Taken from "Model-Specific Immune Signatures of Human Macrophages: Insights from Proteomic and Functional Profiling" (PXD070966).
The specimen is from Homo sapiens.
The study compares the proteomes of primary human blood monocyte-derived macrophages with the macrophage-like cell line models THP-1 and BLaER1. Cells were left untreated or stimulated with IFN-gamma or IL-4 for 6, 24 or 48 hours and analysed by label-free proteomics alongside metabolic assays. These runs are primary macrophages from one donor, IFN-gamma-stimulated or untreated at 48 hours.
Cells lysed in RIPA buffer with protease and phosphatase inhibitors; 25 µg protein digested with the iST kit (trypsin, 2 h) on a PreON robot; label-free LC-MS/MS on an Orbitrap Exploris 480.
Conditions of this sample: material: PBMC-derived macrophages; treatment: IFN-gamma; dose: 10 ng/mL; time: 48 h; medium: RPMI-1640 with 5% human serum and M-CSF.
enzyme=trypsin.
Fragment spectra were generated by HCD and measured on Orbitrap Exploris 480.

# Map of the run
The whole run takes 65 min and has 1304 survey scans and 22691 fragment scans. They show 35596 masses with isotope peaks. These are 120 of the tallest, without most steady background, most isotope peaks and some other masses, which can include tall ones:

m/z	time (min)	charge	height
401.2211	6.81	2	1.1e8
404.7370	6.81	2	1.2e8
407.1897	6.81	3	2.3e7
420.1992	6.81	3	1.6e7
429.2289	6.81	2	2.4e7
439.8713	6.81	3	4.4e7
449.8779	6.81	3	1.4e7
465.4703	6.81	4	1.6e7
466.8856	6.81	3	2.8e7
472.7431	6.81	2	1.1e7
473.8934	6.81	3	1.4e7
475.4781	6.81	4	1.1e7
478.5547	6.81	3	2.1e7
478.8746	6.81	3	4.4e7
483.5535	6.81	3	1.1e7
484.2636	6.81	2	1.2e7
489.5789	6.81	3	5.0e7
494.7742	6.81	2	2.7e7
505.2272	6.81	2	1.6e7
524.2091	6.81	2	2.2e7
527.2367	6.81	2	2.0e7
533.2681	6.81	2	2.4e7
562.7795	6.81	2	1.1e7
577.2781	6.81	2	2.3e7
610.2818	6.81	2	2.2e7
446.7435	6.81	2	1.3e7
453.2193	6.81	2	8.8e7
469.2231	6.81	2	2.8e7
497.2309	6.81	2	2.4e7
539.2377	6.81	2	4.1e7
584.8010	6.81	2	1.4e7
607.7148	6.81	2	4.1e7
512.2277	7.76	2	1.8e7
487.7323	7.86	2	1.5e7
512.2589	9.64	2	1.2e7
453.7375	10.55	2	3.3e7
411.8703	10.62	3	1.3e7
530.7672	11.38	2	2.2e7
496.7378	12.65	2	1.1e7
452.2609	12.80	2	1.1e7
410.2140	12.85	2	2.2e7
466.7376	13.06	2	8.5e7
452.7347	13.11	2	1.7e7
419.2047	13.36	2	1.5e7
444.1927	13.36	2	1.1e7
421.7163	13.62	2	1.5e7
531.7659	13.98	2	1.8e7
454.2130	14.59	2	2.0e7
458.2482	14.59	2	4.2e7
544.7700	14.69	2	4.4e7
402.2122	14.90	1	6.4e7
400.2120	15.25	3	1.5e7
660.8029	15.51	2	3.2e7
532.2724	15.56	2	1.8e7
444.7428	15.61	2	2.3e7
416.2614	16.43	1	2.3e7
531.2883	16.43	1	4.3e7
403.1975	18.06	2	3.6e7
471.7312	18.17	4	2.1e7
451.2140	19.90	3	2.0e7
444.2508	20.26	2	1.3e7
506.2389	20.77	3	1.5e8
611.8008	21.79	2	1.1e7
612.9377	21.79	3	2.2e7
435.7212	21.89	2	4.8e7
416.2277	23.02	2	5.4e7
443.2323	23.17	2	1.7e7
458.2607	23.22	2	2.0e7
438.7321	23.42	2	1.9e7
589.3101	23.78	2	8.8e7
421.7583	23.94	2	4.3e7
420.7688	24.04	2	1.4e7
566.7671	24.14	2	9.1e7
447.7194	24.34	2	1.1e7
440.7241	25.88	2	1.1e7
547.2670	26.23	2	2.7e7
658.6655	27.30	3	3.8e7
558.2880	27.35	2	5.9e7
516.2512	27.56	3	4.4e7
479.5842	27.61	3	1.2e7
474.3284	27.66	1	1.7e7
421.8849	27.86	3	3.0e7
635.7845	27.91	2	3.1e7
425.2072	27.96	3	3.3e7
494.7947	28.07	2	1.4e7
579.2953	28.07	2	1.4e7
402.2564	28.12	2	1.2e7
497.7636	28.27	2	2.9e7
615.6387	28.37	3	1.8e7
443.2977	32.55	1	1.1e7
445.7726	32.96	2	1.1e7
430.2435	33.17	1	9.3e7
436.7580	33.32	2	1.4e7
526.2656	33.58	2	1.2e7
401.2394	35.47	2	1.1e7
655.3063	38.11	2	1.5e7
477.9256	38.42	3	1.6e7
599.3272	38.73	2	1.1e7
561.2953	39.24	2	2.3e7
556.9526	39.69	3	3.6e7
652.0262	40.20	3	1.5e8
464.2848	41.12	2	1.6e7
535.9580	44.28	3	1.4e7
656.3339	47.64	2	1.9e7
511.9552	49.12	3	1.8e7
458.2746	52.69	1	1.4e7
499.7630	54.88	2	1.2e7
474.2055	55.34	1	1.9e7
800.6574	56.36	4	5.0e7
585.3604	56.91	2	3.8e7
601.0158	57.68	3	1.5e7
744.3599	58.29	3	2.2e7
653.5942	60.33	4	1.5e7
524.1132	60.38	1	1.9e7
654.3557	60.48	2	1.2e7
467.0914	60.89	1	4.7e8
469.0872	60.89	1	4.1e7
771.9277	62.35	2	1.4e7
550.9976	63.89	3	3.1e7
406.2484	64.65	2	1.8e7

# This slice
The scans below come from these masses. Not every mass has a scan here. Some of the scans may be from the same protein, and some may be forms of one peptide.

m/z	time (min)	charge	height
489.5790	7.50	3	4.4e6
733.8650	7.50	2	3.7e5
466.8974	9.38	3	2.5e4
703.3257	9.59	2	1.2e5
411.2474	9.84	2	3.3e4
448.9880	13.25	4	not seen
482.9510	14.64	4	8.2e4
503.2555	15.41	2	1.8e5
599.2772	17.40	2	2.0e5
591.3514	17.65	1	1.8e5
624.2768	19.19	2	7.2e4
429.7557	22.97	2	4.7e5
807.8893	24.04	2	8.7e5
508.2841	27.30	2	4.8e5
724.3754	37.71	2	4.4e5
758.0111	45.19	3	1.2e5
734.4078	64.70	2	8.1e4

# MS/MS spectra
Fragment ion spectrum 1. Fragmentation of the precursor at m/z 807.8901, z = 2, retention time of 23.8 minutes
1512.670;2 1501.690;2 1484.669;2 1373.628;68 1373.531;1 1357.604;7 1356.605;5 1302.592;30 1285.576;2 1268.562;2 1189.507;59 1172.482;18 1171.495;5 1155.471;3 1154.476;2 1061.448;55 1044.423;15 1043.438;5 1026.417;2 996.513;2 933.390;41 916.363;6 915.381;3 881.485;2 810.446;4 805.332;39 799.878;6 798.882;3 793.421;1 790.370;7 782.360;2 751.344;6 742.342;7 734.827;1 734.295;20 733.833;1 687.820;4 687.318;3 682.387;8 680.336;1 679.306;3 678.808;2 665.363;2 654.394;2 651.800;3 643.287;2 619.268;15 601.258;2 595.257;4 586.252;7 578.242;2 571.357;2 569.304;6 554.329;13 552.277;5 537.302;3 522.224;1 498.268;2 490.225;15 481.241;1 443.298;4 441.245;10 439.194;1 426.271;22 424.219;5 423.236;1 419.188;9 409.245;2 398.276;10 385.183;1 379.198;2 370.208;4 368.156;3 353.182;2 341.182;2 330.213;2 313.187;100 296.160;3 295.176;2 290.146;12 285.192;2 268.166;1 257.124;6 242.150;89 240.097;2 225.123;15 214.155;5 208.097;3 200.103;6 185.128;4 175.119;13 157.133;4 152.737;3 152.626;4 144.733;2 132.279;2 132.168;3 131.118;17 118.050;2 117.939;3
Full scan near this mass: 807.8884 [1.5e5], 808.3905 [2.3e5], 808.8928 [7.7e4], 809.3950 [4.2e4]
Likeliest peptide: IQALQQQADEAEDR
P(correct): 99%
Peak labels:
* 157.133 = internal-AL-CO
* 175.119 = y1
* 185.128 = internal-AL
* 200.103 = internal-QA
* 214.155 = a2
* 225.123 = b2-NH3
* 242.150 = b2
* 257.124 = internal-QQ
* 285.192 = a3
* 290.146 = y2
* 295.176 = b3-H2O
* 296.160 = b3-NH3
* 313.187 = b3
* 370.208 = internal-LQQ
* 385.183 = internal-QQQ
* 398.276 = a4
* 409.245 = b4-NH3
* 419.188 = y3
* 426.271 = b4
* 441.245 = internal-QALQ
* 490.225 = y4
* 498.268 = internal-LQQQ
* 522.224 = y9-H2O++
* 537.302 = b5-NH3
* 554.329 = b5
* 586.252 = y10-H2O++
* 595.257 = y10++
* 601.258 = y5-H2O
* 619.268 = y5
* 643.287 = y11-NH3++
* 651.800 = y11++
* 654.394 = a6
* 665.363 = b6-NH3
* 678.808 = y12-NH3++
* 679.306 = y12-NH3++ 13C
* 682.387 = b6
* 687.318 = y12++
* 687.820 = y12++ 13C
* 734.295 = y6
* 742.342 = y13-H2O++
* 751.344 = y13++
* 793.421 = b7-NH3
* 798.882 = prec-H2O++
* 805.332 = y7
* 810.446 = b7
* 881.485 = b8
* 915.381 = y8-H2O
* 916.363 = y8-NH3
* 933.390 = y8
* 996.513 = b9
* 1043.438 = y9-H2O
* 1044.423 = y9-NH3
* 1061.448 = y9
* 1171.495 = y10-H2O
* 1172.482 = y10-NH3
* 1189.507 = y10
* 1285.576 = y11-NH3
* 1302.592 = y11
* 1356.605 = y12-NH3
* 1357.604 = y12-NH3 13C
* 1373.628 = y12
* 1484.669 = y13-NH3
* 1501.690 = y13

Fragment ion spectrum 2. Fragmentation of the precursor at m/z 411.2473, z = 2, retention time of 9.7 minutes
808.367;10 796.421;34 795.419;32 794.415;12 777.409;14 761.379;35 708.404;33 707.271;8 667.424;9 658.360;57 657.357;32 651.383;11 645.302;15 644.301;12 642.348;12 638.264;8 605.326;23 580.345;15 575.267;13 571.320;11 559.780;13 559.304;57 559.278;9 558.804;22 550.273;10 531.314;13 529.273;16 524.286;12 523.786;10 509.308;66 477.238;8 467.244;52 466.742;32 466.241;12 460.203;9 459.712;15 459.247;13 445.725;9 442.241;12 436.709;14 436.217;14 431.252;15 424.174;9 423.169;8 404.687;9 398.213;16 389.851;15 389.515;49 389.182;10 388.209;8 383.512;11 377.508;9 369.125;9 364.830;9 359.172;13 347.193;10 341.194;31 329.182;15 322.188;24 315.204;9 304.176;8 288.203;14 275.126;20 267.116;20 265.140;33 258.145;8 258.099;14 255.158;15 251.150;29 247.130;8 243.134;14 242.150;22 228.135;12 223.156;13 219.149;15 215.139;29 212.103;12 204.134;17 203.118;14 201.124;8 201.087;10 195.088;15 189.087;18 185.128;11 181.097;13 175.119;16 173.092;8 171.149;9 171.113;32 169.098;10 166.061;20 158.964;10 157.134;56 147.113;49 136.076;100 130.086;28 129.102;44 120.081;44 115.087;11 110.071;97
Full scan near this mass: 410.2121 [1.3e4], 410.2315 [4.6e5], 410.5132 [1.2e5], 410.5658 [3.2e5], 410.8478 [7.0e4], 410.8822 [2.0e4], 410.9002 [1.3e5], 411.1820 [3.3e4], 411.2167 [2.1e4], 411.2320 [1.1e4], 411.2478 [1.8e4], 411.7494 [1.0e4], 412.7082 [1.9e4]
Likeliest peptide: LGAAPPPAK
P(correct): 90%
Peak labels:
* 129.102 = y1-H2O
* 130.086 = y1-NH3
* 147.113 = y1
* 171.113 = b2
* 201.124 = y2-NH3
* 242.150 = b3
* 255.158 = y5++
* 315.204 = y3
* 509.308 = y5
* 580.345 = y6
* 651.383 = y7
* 708.404 = y8

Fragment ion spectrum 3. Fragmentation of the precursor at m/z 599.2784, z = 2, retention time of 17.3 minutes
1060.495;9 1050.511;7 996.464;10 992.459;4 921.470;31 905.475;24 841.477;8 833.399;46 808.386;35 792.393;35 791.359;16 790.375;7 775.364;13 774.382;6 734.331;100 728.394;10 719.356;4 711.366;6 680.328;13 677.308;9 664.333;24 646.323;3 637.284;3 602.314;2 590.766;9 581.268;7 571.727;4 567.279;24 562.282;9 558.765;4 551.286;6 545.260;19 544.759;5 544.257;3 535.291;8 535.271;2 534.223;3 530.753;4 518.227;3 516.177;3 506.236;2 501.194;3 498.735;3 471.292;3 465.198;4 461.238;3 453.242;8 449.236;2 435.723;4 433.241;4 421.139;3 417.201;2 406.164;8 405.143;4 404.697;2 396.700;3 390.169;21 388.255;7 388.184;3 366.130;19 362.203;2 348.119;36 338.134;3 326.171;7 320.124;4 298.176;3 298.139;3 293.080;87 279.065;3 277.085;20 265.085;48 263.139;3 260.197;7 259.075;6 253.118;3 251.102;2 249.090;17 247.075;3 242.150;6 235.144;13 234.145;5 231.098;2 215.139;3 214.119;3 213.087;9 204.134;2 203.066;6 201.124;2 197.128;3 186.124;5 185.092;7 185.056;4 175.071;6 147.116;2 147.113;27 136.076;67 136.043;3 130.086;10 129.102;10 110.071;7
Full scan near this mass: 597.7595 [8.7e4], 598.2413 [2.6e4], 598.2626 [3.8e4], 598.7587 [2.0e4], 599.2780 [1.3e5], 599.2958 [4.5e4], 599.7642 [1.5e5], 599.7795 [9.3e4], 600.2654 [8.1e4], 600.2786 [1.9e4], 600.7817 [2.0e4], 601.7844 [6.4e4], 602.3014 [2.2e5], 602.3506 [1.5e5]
Likeliest peptide: M(ox)ELQEM(diox)QLK
P(correct): 45%
Alternative assignments: M(ox)EIQEM(diox)QLK, 45%
These differ only by I and L, which have the same mass.
Peak labels under the best match:
* 129.102 = y1-H2O
* 130.086 = y1-NH3
* 147.113 = y1
* 213.087 = b2-CH4SO
* 249.090 = a2
* 259.075 = b2-H2O
* 260.197 = y2
* 277.085 = b2
* 326.171 = b3-CH4SO
* 388.255 = y3
* 390.169 = b3
* 404.697 = y6++
* 421.139 = internal-QEM(diox)
* 461.238 = y7++
* 518.227 = b4
* 534.223 = internal-LQEM(diox)
* 551.286 = y4
* 567.279 = prec-CH4SO++
* 590.766 = prec-NH3++
* 680.328 = y5
* 790.375 = y6-H2O
* 791.359 = y6-NH3
* 808.386 = y6
* 921.470 = y7
* 1050.511 = y8

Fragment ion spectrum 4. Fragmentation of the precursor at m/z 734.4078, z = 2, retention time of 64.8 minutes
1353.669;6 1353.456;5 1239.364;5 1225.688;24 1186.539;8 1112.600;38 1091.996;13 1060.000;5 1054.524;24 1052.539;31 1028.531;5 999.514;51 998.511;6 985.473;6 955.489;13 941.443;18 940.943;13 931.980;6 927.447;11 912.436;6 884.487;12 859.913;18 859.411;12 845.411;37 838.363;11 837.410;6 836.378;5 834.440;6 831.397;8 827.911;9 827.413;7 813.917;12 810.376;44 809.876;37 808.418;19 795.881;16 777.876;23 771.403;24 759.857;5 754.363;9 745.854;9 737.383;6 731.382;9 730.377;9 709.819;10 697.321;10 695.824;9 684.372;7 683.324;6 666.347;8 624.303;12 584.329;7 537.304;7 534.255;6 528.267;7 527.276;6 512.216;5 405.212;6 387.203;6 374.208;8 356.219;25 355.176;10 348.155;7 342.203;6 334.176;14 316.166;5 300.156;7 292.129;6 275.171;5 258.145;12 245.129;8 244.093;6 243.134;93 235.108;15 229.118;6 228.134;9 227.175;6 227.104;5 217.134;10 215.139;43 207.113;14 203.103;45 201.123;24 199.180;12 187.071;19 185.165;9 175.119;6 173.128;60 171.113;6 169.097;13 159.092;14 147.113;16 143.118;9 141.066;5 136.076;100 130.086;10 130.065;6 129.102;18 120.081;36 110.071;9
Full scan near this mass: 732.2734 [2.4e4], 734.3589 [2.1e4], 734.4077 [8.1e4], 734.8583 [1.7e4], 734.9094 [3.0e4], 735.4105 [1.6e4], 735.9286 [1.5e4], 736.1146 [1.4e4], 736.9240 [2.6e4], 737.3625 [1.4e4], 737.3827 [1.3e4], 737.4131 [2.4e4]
Likeliest peptide: LEILDLSFNYIK
P(correct): 99%
Peak labels:
* 120.081 = imm(F)
* 129.102 = y1-H2O
* 130.086 = y1-NH3
* 136.076 = imm(Y)
* 147.113 = y1
* 215.139 = a2
* 243.134 = b2
* 342.203 = internal-ILD
* 356.219 = b3
* 512.216 = internal-SFNY
* 537.304 = y4
* 584.329 = b5
* 684.372 = y5
* 771.403 = y6
* 884.487 = y7
* 999.514 = y8
* 1028.531 = b9-NH3
* 1112.600 = y9
* 1225.688 = y10

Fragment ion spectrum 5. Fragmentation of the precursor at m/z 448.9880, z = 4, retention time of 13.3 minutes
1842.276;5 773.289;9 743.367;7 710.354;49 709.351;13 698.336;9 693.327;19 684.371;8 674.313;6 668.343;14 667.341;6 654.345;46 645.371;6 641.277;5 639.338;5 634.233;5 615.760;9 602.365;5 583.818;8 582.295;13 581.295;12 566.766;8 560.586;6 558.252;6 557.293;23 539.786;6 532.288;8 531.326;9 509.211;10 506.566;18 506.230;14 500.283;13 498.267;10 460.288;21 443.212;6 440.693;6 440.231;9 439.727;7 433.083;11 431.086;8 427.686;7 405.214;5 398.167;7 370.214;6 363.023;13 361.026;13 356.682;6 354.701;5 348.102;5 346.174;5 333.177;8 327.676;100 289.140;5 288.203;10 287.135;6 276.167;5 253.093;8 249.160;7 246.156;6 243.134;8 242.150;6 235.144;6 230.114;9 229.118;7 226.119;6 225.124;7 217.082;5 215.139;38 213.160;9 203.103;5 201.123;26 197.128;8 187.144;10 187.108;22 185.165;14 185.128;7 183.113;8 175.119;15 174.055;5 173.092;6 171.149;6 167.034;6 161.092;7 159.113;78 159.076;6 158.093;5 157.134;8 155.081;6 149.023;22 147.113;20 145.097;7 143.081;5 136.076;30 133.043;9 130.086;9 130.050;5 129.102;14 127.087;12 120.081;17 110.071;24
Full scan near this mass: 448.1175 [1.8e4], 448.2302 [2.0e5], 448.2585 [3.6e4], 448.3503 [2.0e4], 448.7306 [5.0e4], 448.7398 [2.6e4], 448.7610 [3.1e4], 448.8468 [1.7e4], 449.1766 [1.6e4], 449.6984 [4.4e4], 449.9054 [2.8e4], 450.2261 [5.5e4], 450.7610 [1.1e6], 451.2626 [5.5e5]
Likeliest peptide: TATPQQAQEVHEK(cam)LR
P(correct): 35%
Peak labels:
* 110.071 = imm(H)
* 145.097 = a2
* 155.081 = b2-H2O
* 158.093 = y1-NH3
* 173.092 = b2
* 175.119 = y1
* 288.203 = y2
* 370.214 = y5++
* 539.786 = y8-NH3++
* 583.818 = y9++
* 602.365 = y4
* 639.338 = y10-NH3++

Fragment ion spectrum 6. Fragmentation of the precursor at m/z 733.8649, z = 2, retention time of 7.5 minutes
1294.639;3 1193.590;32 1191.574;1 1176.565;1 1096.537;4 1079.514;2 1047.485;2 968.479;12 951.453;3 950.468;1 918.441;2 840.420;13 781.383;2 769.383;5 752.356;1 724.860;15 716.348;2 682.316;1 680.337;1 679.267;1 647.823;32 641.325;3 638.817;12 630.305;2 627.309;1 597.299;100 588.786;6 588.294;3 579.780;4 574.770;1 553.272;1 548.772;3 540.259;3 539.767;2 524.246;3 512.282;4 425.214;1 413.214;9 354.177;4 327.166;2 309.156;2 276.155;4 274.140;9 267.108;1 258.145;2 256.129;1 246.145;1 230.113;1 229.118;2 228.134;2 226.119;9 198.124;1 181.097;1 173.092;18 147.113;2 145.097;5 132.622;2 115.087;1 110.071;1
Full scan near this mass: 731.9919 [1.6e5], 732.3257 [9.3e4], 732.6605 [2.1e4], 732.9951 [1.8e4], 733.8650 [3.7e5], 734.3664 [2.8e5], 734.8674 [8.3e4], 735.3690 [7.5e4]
Likeliest peptide: TATPQQAQEVHEK
P(correct): 99%
Peak labels:
* 110.071 = imm(H)
* 145.097 = a2
* 147.113 = y1
* 173.092 = b2
* 198.124 = internal-PQ-CO
* 226.119 = internal-PQ
* 229.118 = internal-EV
* 246.145 = a3
* 256.129 = b3-H2O
* 258.145 = y2-H2O
* 267.108 = internal-HE
* 274.140 = b3
* 276.155 = y2
* 309.156 = internal-TPQ-H2O
* 327.166 = internal-TPQ
* 354.177 = internal-PQQ
* 413.214 = y3
* 425.214 = internal-PQQA
* 512.282 = y4
* 539.767 = y9-H2O++
* 540.259 = y9-NH3++
* 548.772 = y9++
* 553.272 = internal-PQQAQ
* 588.294 = y10-H2O++
* 588.786 = y10-NH3++
* 597.299 = y10++
* 627.309 = b6
* 638.817 = y11-H2O++
* 641.325 = y5
* 647.823 = y11++
* 680.337 = b7-H2O
* 682.316 = internal-PQQAQE
* 724.860 = prec-H2O++
* 752.356 = y6-NH3
* 769.383 = y6
* 840.420 = y7
* 950.468 = y8-H2O
* 951.453 = y8-NH3
* 968.479 = y8
* 1079.514 = y9-NH3
* 1096.537 = y9
* 1176.565 = y10-NH3
* 1191.574 = b11
* 1193.590 = y10
* 1294.639 = y11

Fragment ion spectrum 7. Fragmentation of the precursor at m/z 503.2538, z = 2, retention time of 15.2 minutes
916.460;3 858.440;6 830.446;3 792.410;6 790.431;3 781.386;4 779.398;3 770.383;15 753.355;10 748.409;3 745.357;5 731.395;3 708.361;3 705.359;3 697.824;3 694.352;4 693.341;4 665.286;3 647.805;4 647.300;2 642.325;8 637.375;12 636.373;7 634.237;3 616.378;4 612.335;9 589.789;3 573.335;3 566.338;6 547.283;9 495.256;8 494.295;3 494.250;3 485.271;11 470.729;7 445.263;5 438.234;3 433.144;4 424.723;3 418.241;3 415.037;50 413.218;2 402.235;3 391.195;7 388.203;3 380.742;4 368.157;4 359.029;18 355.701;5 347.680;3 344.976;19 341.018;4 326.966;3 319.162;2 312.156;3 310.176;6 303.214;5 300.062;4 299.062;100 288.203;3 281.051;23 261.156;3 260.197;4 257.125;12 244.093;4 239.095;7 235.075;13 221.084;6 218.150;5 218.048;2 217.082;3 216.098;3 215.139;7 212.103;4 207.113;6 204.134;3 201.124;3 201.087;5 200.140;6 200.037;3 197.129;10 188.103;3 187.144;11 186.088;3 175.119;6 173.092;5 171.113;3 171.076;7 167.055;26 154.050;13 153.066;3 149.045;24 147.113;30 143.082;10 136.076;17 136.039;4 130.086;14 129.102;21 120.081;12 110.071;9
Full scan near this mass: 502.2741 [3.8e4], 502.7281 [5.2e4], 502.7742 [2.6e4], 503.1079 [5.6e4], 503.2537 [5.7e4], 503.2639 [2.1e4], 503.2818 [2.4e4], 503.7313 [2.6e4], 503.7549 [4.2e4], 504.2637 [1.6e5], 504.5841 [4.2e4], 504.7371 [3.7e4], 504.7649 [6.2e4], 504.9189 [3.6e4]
Likeliest peptide: no peptide assigned

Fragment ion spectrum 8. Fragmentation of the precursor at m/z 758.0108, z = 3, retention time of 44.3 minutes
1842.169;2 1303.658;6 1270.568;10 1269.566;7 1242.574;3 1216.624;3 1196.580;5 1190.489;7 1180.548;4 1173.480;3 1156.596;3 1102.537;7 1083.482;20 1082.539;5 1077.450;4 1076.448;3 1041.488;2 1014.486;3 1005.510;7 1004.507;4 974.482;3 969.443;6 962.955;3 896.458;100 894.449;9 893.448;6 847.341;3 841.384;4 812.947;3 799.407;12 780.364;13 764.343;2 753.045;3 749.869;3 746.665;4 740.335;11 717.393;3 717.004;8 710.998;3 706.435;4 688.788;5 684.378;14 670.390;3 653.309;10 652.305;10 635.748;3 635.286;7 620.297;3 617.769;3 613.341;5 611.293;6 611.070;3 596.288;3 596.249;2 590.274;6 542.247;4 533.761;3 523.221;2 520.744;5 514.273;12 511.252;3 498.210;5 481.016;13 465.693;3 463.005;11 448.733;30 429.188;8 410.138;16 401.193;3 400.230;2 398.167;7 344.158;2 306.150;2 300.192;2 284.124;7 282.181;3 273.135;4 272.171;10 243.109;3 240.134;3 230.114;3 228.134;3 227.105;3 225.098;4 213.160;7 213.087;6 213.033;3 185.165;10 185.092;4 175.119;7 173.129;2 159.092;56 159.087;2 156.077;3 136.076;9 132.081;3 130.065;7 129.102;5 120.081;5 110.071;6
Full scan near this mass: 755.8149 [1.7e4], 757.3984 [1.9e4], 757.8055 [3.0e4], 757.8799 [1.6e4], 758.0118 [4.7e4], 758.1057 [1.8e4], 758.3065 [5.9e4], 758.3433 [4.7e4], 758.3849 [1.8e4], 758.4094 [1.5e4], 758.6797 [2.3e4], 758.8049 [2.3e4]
Likeliest peptide: no confident match

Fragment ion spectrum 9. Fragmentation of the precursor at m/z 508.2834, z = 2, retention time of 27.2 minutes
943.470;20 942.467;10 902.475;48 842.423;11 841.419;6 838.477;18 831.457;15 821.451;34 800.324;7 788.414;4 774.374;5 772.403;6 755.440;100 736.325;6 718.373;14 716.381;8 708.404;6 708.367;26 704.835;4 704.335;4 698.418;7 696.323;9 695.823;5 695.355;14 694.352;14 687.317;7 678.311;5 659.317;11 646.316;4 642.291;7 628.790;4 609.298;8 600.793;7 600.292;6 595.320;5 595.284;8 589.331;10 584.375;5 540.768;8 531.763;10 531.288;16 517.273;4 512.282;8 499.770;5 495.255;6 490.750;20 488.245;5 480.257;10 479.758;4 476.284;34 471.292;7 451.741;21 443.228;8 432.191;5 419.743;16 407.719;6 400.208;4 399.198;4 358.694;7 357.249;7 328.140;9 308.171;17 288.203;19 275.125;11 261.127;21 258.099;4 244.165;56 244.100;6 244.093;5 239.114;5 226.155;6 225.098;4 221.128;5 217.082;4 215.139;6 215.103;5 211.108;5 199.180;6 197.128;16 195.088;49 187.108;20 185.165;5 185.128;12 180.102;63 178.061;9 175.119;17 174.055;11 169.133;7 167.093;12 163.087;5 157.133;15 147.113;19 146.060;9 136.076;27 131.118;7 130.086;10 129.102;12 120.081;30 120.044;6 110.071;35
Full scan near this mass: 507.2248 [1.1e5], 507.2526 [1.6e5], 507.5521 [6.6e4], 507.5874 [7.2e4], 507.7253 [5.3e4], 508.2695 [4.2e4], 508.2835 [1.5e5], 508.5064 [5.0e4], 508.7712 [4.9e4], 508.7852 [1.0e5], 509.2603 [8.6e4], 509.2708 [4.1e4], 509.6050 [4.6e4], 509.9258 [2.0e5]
Likeliest peptide: IM(ox)GNLNLPK
P(correct): 99%
Peak labels:
* 129.102 = y1-H2O
* 130.086 = y1-NH3
* 147.113 = y1
* 197.128 = b2-CH4SO
* 226.155 = y2-H2O
* 244.165 = y2
* 261.127 = b2
* 357.249 = y3
* 399.198 = internal-GNLN
* 419.743 = y8-CH4SO++
* 432.191 = b4
* 443.228 = y8-NH3++
* 451.741 = y8++
* 471.292 = y4
* 476.284 = prec-CH4SO++
* 499.770 = prec-NH3++
* 584.375 = y5
* 595.320 = b6-CH4SO
* 642.291 = b6-NH3
* 659.317 = b6
* 698.418 = y6
* 708.404 = b7-CH4SO
* 755.440 = y7
* 772.403 = b7
* 838.477 = y8-CH4SO
* 902.475 = y8

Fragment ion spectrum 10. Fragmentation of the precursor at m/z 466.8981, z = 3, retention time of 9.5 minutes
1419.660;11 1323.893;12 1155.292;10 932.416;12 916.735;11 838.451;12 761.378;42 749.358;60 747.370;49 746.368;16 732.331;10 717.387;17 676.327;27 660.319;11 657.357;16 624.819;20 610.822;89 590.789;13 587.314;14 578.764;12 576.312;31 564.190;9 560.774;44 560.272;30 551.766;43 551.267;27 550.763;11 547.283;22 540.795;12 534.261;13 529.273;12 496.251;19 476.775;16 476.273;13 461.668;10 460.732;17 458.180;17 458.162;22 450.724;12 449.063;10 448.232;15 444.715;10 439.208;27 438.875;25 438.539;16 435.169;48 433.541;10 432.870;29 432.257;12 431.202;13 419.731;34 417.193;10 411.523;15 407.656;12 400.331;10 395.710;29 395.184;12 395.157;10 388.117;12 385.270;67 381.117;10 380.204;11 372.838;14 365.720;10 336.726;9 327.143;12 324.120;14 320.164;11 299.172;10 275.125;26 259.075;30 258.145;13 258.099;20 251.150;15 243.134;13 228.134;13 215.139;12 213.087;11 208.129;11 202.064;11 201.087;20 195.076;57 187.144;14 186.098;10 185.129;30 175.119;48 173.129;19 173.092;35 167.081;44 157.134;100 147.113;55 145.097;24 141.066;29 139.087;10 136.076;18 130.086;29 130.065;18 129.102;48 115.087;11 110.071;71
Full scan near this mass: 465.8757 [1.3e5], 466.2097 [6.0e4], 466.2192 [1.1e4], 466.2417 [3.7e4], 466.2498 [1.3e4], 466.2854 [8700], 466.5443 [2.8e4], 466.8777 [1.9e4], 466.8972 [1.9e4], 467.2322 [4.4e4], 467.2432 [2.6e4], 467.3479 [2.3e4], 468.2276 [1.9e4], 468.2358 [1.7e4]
Likeliest peptide: not identified

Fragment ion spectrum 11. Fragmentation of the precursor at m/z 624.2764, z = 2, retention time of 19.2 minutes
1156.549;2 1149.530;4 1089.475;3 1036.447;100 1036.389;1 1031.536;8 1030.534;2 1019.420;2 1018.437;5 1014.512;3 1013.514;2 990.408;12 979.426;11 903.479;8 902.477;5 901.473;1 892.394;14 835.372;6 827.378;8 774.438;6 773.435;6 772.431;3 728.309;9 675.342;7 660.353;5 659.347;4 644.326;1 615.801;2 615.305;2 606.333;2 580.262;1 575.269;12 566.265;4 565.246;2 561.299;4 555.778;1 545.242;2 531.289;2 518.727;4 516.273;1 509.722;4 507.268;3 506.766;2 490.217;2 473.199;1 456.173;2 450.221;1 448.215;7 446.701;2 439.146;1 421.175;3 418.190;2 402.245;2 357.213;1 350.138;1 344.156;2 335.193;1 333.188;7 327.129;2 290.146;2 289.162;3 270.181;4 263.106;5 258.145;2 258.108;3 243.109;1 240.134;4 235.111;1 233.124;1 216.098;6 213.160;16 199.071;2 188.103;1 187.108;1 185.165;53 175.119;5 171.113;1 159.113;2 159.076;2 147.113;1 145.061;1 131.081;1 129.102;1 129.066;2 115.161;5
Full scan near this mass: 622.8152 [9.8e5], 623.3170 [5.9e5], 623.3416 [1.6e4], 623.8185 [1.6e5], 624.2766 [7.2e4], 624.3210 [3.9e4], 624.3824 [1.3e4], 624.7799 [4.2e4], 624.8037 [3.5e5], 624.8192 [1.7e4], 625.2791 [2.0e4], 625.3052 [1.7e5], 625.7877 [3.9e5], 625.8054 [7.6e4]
Likeliest peptide: ASVM(diox)VYDDTSK
P(correct): 40%
Peak labels:
* 129.102 = y1-H2O
* 131.081 = a2
* 147.113 = y1
* 159.076 = b2
* 240.134 = b3-H2O
* 258.145 = b3
* 335.193 = y3
* 421.175 = b4
* 450.221 = y4
* 545.242 = y9++
* 565.246 = y5
* 728.309 = y6
* 827.378 = y7
* 990.408 = y8
* 1089.475 = y9

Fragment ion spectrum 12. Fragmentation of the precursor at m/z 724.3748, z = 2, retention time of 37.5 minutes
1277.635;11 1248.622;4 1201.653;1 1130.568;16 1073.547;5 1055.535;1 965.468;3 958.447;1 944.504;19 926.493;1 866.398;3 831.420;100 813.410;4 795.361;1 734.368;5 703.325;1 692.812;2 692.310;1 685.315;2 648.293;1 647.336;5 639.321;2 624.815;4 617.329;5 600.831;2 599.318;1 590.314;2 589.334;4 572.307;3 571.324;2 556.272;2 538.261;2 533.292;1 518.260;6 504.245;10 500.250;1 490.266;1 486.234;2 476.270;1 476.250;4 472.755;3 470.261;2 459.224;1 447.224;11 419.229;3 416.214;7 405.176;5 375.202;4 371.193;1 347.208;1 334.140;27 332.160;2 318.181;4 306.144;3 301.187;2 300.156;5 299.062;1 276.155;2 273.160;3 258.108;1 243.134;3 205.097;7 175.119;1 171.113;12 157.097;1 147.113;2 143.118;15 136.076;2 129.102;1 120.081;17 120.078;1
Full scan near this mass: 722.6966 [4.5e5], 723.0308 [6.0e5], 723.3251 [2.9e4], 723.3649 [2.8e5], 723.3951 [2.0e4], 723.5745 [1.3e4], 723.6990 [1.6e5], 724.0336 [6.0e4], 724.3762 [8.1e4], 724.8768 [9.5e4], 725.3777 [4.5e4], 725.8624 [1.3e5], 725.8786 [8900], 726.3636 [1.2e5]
Likeliest peptide: AVFGELPSGGGTVEK
P(correct): 99%
Peak labels:
* 120.081 = imm(F)
* 129.102 = y1-H2O
* 143.118 = a2
* 147.113 = y1
* 171.113 = b2
* 205.097 = internal-FG
* 243.134 = internal-EL
* 276.155 = y2
* 300.156 = internal-GEL
* 318.181 = b3
* 334.140 = internal-FGE
* 347.208 = a4
* 375.202 = b4
* 416.214 = y9++
* 447.224 = internal-FGEL
* 472.755 = y10++
* 476.250 = a5
* 476.270 = y4
* 486.234 = b5-H2O
* 504.245 = b5
* 533.292 = y5
* 572.307 = y6-H2O
* 589.334 = a6
* 590.314 = y6
* 599.318 = b6-H2O
* 617.329 = b6
* 639.321 = y13++
* 647.336 = y7
* 734.368 = y8
* 813.410 = y9-H2O
* 831.420 = y9
* 926.493 = y10-H2O
* 944.504 = y10
* 1130.568 = y12
* 1277.635 = y13

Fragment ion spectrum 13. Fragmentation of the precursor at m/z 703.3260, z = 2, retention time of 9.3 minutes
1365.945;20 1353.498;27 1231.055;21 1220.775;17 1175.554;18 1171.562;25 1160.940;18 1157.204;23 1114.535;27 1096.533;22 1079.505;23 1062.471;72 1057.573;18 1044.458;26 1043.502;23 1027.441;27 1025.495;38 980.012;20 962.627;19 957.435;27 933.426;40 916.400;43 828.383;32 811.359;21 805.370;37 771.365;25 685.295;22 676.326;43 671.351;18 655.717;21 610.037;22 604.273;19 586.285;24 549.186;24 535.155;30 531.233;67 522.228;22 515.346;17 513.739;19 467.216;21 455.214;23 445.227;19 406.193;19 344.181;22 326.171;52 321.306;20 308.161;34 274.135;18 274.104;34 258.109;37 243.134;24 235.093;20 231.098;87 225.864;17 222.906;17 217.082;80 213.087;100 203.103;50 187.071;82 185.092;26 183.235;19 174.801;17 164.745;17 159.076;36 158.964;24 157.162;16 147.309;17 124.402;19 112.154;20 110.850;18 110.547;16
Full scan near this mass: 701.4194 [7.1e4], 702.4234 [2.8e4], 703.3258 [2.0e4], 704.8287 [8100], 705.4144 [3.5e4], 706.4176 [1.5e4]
Likeliest peptide: ETIEQEK(cam)QAGES
P(correct): 75%
Peak labels:
* 159.076 = internal-GE-CO
* 187.071 = internal-GE
* 203.103 = a2
* 213.087 = b2-H2O
* 217.082 = y2-H2O
* 231.098 = b2
* 235.093 = y2
* 243.134 = internal-IE
* 258.109 = internal-EQ
* 274.104 = y3-H2O
* 326.171 = b3-H2O
* 344.181 = b3
* 455.214 = b4-H2O
* 467.216 = y8++
* 513.739 = b8-NH3++
* 586.285 = b10++
* 676.326 = y6
* 805.370 = y7
* 916.400 = y8-NH3
* 933.426 = y8
* 1025.495 = b8-H2O
* 1043.502 = b8
* 1044.458 = y9-H2O
* 1062.471 = y9
* 1096.533 = b9-H2O
* 1114.535 = b9
* 1171.562 = b10
* 1175.554 = y10

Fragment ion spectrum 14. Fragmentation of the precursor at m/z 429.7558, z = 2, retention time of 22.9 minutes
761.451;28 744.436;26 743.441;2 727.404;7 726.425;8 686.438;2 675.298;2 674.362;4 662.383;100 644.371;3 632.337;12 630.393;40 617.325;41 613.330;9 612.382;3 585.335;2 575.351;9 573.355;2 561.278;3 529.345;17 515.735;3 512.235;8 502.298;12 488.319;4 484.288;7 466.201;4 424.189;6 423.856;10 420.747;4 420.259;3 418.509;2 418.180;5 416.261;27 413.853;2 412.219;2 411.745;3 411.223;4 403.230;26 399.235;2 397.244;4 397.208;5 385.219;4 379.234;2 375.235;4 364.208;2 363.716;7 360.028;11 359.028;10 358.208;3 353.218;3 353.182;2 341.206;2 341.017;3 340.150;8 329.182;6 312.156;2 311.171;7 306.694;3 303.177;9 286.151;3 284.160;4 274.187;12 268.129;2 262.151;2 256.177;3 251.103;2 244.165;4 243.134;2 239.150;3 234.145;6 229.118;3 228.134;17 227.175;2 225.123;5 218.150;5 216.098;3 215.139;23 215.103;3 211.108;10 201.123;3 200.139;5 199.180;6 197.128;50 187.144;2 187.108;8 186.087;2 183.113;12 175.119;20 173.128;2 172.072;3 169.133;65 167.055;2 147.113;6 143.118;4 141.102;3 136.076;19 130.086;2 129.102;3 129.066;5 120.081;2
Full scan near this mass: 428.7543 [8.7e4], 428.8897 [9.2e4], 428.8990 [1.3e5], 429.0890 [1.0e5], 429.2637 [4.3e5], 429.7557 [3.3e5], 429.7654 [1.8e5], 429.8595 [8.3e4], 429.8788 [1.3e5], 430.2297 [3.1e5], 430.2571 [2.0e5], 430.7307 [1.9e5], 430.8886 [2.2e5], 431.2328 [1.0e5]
Likeliest peptide: PVSSILSR
P(correct): 99%
Peak labels:
* 169.133 = a2
* 175.119 = y1
* 197.128 = b2
* 262.151 = y2
* 284.160 = b3
* 353.182 = b4-H2O
* 358.208 = y3-NH3
* 375.235 = y3
* 420.747 = prec-H2O++
* 488.319 = y4
* 575.351 = y5
* 644.371 = y6-H2O
* 662.383 = y6
* 743.441 = y7-H2O
* 761.451 = y7

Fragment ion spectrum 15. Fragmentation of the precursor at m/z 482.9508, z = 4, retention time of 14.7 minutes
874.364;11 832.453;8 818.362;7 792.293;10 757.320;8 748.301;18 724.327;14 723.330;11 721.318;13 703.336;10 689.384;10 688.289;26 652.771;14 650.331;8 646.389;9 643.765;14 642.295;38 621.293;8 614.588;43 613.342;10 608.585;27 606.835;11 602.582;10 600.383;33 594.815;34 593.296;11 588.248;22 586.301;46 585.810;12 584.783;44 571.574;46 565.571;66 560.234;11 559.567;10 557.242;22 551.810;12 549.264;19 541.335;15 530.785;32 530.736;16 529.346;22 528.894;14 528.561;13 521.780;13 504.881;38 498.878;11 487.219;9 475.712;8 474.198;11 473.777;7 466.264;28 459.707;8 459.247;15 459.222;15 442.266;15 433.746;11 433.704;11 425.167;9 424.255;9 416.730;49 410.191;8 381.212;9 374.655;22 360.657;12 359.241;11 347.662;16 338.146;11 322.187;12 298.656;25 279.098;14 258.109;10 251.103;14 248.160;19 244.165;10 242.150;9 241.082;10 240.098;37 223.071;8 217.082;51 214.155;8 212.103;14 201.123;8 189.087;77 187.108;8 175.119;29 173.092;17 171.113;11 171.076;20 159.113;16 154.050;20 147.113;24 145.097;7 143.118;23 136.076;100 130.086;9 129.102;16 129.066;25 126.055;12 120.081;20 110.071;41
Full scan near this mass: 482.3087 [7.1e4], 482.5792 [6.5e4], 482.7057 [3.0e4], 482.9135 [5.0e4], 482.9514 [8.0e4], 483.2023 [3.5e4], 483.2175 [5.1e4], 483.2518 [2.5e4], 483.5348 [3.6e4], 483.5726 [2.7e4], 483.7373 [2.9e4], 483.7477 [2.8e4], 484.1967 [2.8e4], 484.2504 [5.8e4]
Likeliest peptide: SEEAHAEDSVM(diox)DHHFR
P(correct): 90%
Peak labels:
* 110.071 = imm(H)
* 120.081 = imm(F)
* 175.119 = y1
* 189.087 = a2
* 217.082 = b2
* 298.656 = y4++
* 322.187 = y2
* 338.146 = internal-EAH
* 459.247 = y3
* 487.219 = y7++
* 504.881 = y12+++
* 528.561 = y13+++
* 528.894 = y13+++ 13C
* 530.736 = y8++
* 571.574 = y14+++
* 588.248 = y9++
* 614.588 = y15+++
* 643.765 = y10-H2O++
* 652.771 = y10++
* 688.289 = y11++
* 748.301 = y12-NH3++
* 874.364 = y6

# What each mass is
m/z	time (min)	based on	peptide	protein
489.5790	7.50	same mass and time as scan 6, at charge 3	TATPQQAQEVHEK	TPI1
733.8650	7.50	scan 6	TATPQQAQEVHEK	TPI1
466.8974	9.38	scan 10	no label	-
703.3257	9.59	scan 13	ETIEQEK(cam)QAGES (uncertain)	TMSB4X, if the peptide is right
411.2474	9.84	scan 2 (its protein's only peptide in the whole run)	LGAAPPPAK	VPS18 (rests on one peptide)
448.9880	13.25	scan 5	TATPQQAQEVHEK(cam)LR (only a guess)	TPI1, if the peptide is right
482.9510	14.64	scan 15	SEEAHAEDSVM(diox)DHHFR	SERBP1
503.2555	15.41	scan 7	no label	-
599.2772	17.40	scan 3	M(ox)ELQEM(diox)QLK (I or L uncertain)	TPM4 (or a close relative)
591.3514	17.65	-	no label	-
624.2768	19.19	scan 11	ASVM(diox)VYDDTSK (only a guess)	EVL, if the peptide is right
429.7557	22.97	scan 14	PVSSILSR	EVL
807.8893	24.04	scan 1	IQALQQQADEAEDR	TPM4
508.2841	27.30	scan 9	IM(ox)GNLNLPK	ETHE1
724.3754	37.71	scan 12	AVFGELPSGGGTVEK	GALM
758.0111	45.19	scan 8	no label	-
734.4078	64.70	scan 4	LEILDLSFNYIK	TLR8

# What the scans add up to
- Scans 1 and 3: 2 peptides of Tropomyosin alpha-4 chain (TPM4, P67936). These scans cover residues 14-27 and 105-113 of its 248 residues. 1 of the peptides could also come from a close relative.